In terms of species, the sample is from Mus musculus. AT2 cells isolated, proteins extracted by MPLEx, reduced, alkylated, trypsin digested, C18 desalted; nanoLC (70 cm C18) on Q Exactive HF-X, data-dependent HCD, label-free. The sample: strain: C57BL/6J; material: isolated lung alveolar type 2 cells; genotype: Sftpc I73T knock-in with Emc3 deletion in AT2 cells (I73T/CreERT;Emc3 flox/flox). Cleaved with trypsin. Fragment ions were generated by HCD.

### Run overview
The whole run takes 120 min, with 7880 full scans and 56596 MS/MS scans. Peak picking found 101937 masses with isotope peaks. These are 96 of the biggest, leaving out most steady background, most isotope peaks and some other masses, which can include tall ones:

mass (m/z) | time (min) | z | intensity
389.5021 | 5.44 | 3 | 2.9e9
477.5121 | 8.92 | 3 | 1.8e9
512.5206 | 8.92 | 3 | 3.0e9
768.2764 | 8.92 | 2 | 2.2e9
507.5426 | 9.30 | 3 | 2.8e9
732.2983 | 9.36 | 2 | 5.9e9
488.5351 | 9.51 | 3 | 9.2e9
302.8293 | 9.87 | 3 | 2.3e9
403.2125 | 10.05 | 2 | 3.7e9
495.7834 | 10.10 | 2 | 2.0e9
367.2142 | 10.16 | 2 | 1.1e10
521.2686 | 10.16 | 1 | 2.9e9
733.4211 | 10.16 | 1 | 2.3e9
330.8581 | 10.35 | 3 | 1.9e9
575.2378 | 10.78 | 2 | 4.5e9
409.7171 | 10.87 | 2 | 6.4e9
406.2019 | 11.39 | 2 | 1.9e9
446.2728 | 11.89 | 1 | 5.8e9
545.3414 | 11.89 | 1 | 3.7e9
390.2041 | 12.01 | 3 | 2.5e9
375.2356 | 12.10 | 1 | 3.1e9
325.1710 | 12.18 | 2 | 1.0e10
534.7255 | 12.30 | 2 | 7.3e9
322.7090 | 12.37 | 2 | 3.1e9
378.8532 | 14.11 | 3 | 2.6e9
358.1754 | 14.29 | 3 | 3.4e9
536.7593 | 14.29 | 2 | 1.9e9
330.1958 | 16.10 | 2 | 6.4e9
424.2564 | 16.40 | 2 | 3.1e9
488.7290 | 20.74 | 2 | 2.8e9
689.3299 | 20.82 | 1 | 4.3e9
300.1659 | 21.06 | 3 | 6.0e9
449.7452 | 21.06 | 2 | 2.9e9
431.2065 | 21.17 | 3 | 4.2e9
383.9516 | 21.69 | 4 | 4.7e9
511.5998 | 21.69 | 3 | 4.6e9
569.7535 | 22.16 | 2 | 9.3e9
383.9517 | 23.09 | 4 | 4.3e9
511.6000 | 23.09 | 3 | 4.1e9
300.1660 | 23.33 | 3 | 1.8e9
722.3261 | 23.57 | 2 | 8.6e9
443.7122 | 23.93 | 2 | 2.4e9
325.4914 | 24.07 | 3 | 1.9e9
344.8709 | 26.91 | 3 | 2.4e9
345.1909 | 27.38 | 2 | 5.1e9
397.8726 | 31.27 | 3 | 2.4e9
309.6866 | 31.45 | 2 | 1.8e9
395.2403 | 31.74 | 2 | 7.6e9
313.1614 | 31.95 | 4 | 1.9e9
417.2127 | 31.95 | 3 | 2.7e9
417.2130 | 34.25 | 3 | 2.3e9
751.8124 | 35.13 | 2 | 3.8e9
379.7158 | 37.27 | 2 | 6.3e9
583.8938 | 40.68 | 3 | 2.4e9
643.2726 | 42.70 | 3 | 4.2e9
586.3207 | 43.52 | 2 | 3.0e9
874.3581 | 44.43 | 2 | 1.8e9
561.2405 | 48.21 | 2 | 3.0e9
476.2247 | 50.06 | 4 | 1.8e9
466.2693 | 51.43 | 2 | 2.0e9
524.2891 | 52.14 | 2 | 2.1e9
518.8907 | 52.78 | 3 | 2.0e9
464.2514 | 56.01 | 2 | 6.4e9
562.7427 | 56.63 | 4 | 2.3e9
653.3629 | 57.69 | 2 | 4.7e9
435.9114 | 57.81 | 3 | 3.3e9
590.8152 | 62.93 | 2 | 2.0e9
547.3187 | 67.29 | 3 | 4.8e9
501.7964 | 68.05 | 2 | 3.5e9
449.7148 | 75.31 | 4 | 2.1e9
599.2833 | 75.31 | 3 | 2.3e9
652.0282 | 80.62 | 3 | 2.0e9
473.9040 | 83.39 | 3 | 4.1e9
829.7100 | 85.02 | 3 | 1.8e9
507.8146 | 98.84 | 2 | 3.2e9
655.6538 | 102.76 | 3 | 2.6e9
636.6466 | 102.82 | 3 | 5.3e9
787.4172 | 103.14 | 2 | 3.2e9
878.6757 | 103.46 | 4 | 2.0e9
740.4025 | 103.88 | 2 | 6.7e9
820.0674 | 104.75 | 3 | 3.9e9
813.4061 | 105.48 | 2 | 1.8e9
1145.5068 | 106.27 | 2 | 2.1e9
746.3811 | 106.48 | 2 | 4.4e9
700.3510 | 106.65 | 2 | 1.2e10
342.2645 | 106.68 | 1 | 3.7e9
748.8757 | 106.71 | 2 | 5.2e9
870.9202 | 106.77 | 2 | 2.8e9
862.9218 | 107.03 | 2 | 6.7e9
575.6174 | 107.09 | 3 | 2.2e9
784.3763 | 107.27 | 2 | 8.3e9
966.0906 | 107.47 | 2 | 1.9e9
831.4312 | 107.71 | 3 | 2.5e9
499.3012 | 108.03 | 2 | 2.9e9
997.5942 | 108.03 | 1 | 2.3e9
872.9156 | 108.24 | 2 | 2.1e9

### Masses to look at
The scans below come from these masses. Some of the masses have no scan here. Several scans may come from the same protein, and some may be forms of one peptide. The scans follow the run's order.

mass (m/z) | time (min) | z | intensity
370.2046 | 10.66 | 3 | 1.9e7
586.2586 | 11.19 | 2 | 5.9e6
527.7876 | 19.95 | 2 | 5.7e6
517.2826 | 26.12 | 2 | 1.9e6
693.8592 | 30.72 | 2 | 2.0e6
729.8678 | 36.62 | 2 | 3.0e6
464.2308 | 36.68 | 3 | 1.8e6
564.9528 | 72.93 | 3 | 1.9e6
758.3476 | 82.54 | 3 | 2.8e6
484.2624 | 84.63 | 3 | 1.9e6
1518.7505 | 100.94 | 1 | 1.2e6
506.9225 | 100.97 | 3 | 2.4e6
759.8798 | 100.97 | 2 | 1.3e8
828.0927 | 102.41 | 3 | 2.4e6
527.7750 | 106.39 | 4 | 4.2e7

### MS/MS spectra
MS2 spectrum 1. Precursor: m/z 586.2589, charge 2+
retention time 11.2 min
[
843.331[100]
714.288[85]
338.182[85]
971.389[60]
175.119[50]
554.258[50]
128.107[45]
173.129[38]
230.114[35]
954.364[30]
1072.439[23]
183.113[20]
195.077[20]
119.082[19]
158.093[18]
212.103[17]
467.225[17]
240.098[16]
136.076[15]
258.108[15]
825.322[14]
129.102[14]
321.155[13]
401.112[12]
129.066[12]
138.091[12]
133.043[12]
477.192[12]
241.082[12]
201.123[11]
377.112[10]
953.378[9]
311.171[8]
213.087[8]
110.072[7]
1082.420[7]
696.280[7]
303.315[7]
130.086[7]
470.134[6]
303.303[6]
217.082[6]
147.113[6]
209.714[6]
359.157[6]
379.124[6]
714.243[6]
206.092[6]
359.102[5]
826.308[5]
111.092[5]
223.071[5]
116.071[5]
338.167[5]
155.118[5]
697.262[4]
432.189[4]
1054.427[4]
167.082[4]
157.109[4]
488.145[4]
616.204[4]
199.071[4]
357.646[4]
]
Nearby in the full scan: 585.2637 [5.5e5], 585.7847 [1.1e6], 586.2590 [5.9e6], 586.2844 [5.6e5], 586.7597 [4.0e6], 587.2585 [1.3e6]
Annotated peaks:
175.119: y1
338.182: y2
467.225: y3
554.258: y4
714.288: y5
357.646: y5²⁺
843.331: y6
971.389: y7
1072.439: y8
201.123: b2
157.109: y1-H2O
158.093: y1-NH3
321.155: y2-NH3
696.280: y5-H2O
697.262: y5-NH3
825.322: y6-H2O
826.308: y6-NH3
953.378: y7-H2O
954.364: y7-NH3
477.192: y7-H2O²⁺
1054.427: y8-H2O
183.113: b2-H2O
311.171: b3-H2O
173.129: a2
199.071: int. SE-H2O
212.103: int. TQ-H2O
217.082: int. SE
230.114: int. TQ
240.098: int. QE-H2O
258.108: int. QE
359.102: int. EC(cam)S-H2O
359.157: int. TQE
377.112: int. EC(cam)S
133.043: imm C(cam)
136.076: imm Y
Rank 1: VTQEC(cam)SEYR
Match confidence: very high, 99%

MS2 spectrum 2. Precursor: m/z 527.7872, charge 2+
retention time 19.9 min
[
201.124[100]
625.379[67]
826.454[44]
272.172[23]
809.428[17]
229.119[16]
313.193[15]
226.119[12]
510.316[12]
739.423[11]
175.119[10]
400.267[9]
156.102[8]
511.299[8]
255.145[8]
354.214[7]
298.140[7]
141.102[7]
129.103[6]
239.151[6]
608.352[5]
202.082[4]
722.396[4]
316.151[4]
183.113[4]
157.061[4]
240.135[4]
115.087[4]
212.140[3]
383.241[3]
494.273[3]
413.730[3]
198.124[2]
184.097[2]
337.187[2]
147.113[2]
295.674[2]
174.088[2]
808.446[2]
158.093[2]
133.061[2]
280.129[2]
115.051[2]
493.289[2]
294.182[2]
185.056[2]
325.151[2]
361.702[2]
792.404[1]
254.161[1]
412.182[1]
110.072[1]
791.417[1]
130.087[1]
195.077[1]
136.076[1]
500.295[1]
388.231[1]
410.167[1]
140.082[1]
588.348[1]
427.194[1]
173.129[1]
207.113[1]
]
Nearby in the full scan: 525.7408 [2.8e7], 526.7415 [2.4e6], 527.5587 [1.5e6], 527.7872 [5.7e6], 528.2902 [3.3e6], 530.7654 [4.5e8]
Annotated peaks:
175.119: y1
272.172: y2
400.267: y3
625.379: y5
313.193: y5²⁺
739.423: y6
826.454: y7
413.730: y7²⁺
229.119: b2
316.151: b3
158.093: y1-NH3
254.161: y2-H2O
255.145: y2-NH3
383.241: y3-NH3
510.316: y4-H2O
511.299: y4-NH3
608.352: y5-NH3
722.396: y6-NH3
361.702: y6-NH3²⁺
808.446: y7-H2O
809.428: y7-NH3
298.140: b3-H2O
412.182: b4-H2O
201.124: a2
174.088: int. SN-CO
198.124: int. PQ-CO
202.082: int. SN
226.119: int. PQ
354.214: int. PQK
427.194: int. SNPQ
Rank 1: DISNPQKPR
Match confidence: very high, 99%

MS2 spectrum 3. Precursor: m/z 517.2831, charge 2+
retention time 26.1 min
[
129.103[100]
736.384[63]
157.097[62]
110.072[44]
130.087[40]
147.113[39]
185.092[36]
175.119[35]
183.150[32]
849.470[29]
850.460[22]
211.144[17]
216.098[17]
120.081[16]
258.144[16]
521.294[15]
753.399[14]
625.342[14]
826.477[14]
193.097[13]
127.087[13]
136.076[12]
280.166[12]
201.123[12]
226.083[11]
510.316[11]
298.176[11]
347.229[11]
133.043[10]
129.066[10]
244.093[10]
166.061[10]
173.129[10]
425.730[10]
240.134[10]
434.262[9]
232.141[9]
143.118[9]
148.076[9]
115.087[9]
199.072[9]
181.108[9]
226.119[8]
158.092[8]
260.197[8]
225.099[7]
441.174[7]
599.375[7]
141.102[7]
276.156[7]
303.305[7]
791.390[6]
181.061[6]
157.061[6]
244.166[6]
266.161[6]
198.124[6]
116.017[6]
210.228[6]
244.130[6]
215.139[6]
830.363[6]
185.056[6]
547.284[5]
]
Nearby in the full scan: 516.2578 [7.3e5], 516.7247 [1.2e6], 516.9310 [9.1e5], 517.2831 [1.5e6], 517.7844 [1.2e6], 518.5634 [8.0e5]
Annotated peaks:
147.113: y1
260.197: y2
347.229: y3
434.262: y4
521.294: y5
736.384: y7
849.470: y8
185.092: b2
298.176: b3
129.103: y1-H2O
130.087: y1-NH3
280.166: b3-H2O
157.097: a2
Rank 1: SPLSQSSSLK
Match confidence: very high, 99%

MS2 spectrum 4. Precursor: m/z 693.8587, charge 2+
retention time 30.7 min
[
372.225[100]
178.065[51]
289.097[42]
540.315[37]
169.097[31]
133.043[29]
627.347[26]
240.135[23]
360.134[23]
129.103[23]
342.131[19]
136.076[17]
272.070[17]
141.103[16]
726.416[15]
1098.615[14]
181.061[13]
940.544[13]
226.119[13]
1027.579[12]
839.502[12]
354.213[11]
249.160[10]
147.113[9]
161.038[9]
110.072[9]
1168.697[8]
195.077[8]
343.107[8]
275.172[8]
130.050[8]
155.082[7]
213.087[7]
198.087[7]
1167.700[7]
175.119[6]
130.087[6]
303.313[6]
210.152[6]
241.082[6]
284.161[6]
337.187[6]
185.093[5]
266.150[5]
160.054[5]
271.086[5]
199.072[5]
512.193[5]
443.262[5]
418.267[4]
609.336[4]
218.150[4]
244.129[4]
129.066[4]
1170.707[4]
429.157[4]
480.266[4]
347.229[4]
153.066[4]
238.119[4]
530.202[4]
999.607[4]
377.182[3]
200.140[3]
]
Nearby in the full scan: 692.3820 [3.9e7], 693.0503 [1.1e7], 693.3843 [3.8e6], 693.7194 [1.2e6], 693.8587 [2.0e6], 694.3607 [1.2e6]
Annotated peaks:
147.113: y1
218.150: y2
275.172: y3
372.225: y4
443.262: y5
540.315: y6
627.347: y7
726.416: y8
839.502: y9
940.544: y10
1027.579: y11
1098.615: y12
289.097: b2
360.134: b3
129.103: y1-H2O
130.087: y1-NH3
200.140: y2-H2O
354.213: y4-H2O
609.336: y7-H2O
271.086: b2-H2O
272.070: b2-NH3
343.107: b3-NH3
429.157: b4-H2O
530.202: b5-H2O
133.043: a1
129.066: int. GA
141.103: int. PA-CO
155.082: int. PG
169.097: int. PA
185.093: int. SP
226.119: int. APG
266.150: int. PAP
284.161: int. VSP
Rank 1: C(cam)QASTIVSPAPGAK
Match confidence: very high, 99%

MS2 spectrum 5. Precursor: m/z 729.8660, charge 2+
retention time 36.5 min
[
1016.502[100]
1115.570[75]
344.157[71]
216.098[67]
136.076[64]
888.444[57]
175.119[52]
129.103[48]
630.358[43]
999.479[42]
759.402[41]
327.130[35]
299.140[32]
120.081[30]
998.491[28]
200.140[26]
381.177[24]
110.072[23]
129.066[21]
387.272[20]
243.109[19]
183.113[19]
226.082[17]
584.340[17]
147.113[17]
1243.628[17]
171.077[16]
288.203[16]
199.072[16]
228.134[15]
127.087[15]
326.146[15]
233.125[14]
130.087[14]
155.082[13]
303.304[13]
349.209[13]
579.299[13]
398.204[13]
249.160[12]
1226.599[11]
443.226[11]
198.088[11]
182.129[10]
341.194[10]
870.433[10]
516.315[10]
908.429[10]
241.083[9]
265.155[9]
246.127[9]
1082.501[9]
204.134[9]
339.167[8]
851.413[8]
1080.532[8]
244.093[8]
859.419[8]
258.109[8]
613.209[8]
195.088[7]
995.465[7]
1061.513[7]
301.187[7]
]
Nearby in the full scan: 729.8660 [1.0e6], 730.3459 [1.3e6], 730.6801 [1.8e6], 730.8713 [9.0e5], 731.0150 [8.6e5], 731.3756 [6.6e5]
Annotated peaks:
175.119: y1
288.203: y2
387.272: y3
516.315: y4
630.358: y5
759.402: y6
888.444: y7
1016.502: y8
1115.570: y9
1243.628: y10
216.098: b2
344.157: b3
443.226: b4
870.433: y7-H2O
998.491: y8-H2O
999.479: y8-NH3
1226.599: y10-NH3
198.088: b2-H2O
199.072: b2-NH3
326.146: b3-H2O
327.130: b3-NH3
200.140: int. QV-CO
226.082: int. EN-H2O
228.134: int. QV
243.109: int. NQ
244.093: int. EN
258.109: int. QE
Rank 1: TNQVQEENEVLR
Match confidence: very high, 99%

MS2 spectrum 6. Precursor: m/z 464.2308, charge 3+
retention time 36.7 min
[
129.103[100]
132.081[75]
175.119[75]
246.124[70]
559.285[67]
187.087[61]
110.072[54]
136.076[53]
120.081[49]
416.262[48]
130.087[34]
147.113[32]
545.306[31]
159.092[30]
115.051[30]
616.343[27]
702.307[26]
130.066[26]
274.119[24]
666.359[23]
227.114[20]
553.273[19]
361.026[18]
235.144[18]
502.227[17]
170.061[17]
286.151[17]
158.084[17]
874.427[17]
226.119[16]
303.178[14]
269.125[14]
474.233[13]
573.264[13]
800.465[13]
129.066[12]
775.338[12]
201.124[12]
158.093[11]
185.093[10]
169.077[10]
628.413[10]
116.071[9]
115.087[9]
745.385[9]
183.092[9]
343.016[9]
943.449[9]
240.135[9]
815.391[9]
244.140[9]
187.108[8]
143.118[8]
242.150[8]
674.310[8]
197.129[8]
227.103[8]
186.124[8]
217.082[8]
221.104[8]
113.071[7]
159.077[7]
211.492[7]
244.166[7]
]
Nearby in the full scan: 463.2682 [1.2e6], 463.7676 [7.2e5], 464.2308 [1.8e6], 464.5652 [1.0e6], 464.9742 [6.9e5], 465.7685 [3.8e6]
Annotated peaks:
175.119: y1
303.178: y2
416.262: y3
545.306: y4
616.343: y5
745.385: y6
874.427: y7
559.285: y9²⁺
274.119: b2
775.338: b6
158.093: y1-NH3
286.151: y2-NH3
246.124: a2
502.227: int. SREE
159.092: imm W
Rank 1: SWSREEAELQR
Match confidence: very high, 99%

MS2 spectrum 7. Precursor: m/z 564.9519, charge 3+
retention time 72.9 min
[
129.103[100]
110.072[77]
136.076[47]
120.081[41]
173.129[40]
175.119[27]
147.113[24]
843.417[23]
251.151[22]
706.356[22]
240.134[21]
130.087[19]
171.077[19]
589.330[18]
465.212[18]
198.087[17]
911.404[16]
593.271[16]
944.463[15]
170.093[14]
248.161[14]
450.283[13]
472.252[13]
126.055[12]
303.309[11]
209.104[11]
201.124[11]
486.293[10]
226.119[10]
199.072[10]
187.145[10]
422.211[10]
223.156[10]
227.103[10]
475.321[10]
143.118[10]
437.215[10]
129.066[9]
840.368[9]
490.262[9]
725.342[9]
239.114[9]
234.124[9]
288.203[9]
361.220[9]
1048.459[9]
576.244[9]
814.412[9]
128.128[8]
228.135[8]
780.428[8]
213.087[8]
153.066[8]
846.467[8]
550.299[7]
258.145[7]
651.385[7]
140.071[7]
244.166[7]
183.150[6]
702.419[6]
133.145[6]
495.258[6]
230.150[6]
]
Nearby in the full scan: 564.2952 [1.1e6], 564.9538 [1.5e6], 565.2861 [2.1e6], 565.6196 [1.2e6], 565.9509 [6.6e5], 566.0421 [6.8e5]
Annotated peaks:
147.113: y1
248.161: y2
465.212: y4
593.271: y5
706.356: y6
843.417: y7
422.211: y7²⁺
944.463: y8
129.103: y1-H2O
130.087: y1-NH3
230.150: y2-H2O
576.244: y5-NH3
198.087: b2-H2O
199.072: b2-NH3
240.134: int. SLG-H2O
258.145: int. SLG
110.072: imm H
136.076: imm Y
Rank 1: QSLGSLYTHLQGC(cam)TK
Match confidence: very high, 99%

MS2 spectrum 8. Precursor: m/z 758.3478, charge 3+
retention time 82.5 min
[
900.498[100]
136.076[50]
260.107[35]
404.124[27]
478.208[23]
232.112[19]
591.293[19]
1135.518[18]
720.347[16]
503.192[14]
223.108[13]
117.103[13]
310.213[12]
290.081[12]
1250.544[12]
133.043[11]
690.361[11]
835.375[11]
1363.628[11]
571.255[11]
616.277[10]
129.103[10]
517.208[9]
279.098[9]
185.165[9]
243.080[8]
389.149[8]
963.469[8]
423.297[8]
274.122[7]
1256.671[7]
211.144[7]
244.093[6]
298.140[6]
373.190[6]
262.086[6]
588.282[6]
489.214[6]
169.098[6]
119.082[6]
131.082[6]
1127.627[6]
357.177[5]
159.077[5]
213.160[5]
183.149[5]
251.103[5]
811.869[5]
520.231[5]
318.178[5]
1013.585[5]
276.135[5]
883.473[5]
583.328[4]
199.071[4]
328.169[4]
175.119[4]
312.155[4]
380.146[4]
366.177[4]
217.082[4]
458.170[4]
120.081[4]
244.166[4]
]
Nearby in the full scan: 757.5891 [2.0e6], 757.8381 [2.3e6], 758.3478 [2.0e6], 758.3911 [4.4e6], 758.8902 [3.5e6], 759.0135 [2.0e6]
Annotated peaks:
175.119: y1
520.231: y4
720.347: y6
835.375: y7
963.469: y8
1135.518: y10
1250.544: y11
1363.628: y12
811.869: y14²⁺
159.077: b2
131.082: a2
373.190: int. LC(cam)V
380.146: int. YDT
133.043: imm C(cam)
136.076: imm Y
Rank 1: ASYDTLC(cam)VLDGDKDSINC(cam)AR
Match confidence: very high, 99%

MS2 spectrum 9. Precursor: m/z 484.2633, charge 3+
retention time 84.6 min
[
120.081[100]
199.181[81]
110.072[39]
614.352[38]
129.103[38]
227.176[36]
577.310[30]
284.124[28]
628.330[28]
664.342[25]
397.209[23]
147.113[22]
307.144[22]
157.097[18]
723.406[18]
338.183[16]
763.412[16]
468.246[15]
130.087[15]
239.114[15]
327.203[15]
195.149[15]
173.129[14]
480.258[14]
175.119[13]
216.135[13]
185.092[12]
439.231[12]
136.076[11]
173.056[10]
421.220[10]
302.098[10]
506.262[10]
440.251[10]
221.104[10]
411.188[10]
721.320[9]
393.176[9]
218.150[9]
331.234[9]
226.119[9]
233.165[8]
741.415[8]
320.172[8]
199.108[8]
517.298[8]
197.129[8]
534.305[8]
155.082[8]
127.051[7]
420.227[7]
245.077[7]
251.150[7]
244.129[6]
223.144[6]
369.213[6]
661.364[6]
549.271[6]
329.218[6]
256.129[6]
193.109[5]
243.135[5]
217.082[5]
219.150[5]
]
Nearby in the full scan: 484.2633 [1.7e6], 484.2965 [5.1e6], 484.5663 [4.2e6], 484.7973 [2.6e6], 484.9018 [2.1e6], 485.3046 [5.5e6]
Annotated peaks:
175.119: y1
480.258: y4
577.310: y5
664.342: y6
763.412: y7
185.092: b2
157.097: a2
256.129: int. PSA
120.081: imm F
Rank 1: SPFLDKVSPSAFR
Match confidence: very high, 99%

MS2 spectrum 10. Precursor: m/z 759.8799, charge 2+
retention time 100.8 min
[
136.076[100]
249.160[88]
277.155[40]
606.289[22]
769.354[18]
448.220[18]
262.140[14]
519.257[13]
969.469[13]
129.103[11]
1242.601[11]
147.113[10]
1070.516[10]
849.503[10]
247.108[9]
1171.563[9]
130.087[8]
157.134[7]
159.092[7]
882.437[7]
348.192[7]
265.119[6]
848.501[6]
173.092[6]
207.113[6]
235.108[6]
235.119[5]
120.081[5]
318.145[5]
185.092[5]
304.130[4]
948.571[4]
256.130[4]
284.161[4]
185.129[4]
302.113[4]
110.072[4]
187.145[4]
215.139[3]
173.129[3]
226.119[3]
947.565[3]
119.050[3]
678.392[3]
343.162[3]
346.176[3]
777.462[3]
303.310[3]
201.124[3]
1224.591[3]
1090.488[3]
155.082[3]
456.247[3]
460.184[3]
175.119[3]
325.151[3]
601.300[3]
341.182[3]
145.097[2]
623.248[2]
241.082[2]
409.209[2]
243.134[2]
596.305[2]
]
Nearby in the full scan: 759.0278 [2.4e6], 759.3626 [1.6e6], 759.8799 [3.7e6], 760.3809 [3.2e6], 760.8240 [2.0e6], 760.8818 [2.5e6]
Annotated peaks:
147.113: y1
262.140: y2
448.220: y3
519.257: y4
606.289: y5
769.354: y6
882.437: y7
969.469: y8
1070.516: y9
1171.563: y10
1242.601: y11
277.155: b2
348.192: b3
129.103: y1-H2O
130.087: y1-NH3
1224.591: y11-H2O
249.160: a2
145.097: int. AT-CO
155.082: int. AT-H2O
173.092: int. AT
173.129: int. SL-CO
201.124: int. SL
207.113: int. YA-CO
235.108: int. YA
302.113: int. WD
460.184: int. SAWD
136.076: imm Y
159.092: imm W
Rank 1: LYATTSLYSAWDK
Match confidence: very high, 99%

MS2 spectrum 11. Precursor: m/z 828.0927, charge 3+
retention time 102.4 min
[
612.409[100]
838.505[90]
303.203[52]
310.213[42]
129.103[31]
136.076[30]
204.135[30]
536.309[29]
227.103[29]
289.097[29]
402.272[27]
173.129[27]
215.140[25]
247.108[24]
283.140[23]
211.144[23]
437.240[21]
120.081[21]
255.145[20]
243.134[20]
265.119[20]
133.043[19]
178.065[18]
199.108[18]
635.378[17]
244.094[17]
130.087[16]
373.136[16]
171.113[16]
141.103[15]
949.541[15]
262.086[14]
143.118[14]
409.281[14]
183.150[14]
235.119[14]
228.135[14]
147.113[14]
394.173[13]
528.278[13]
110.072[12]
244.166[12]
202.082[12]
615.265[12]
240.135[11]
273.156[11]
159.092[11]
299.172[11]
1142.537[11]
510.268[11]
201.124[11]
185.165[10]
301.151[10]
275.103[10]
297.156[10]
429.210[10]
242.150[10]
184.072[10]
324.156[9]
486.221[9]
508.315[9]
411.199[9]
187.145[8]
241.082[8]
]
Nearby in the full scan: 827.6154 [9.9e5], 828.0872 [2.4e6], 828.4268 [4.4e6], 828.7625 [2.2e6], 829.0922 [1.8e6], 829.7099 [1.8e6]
Annotated peaks: none
Rank 1: none found

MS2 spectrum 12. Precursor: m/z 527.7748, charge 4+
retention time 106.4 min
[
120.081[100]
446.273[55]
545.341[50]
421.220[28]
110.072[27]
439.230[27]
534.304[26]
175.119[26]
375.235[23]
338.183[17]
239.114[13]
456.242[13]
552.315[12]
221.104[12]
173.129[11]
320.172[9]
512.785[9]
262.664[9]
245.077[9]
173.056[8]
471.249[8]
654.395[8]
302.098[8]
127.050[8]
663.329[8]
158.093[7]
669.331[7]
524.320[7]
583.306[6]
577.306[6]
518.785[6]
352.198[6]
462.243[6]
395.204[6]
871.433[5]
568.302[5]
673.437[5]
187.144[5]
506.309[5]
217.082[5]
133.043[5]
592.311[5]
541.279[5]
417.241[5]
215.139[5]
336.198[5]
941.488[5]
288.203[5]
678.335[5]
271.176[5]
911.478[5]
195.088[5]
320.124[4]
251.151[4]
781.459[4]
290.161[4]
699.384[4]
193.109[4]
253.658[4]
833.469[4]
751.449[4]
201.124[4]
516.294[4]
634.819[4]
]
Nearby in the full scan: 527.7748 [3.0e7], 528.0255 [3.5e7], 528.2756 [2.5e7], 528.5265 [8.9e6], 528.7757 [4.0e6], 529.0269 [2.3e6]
Annotated peaks: none
Rank 1: not identified

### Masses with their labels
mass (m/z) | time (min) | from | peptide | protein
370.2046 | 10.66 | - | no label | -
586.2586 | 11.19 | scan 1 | VTQEC(cam)SEYR | Evpl
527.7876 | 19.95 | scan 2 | DISNPQKPR | Selenbp1 (or a close relative)
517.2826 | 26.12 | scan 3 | SPLSQSSSLK | Evpl
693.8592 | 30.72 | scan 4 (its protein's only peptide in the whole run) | C(cam)QASTIVSPAPGAK | Eif2d (rests on one peptide)
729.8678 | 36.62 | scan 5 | TNQVQEENEVLR | Wdr91
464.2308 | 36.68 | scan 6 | SWSREEAELQR | Evpl
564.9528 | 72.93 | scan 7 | QSLGSLYTHLQGC(cam)TK | Evpl
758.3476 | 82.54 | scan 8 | ASYDTLC(cam)VLDGDKDSINC(cam)AR | Usp9x
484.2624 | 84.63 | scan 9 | SPFLDKVSPSAFR | Sarg
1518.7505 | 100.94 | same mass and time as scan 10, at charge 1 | LYATTSLYSAWDK | Selenbp1
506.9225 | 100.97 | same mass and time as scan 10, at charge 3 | LYATTSLYSAWDK | Selenbp1
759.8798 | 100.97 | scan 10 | LYATTSLYSAWDK | Selenbp1
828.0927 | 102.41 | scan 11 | no label | -
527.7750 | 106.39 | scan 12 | no label | -

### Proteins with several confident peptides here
- Scans 1, 3, 6 and 7: 4 peptides of Envoplakin (Evpl, Q9D952). These scans cover residues 126-134, 223-237, 551-560 and 1574-1584 of its 2035 residues.
- Scans 2 and 10: 2 peptides of Methanethiol oxidase (Selenbp1, P17563). These scans cover residues 336-344 and 399-411 of its 472 residues. 1 of the peptides could also come from a close relative.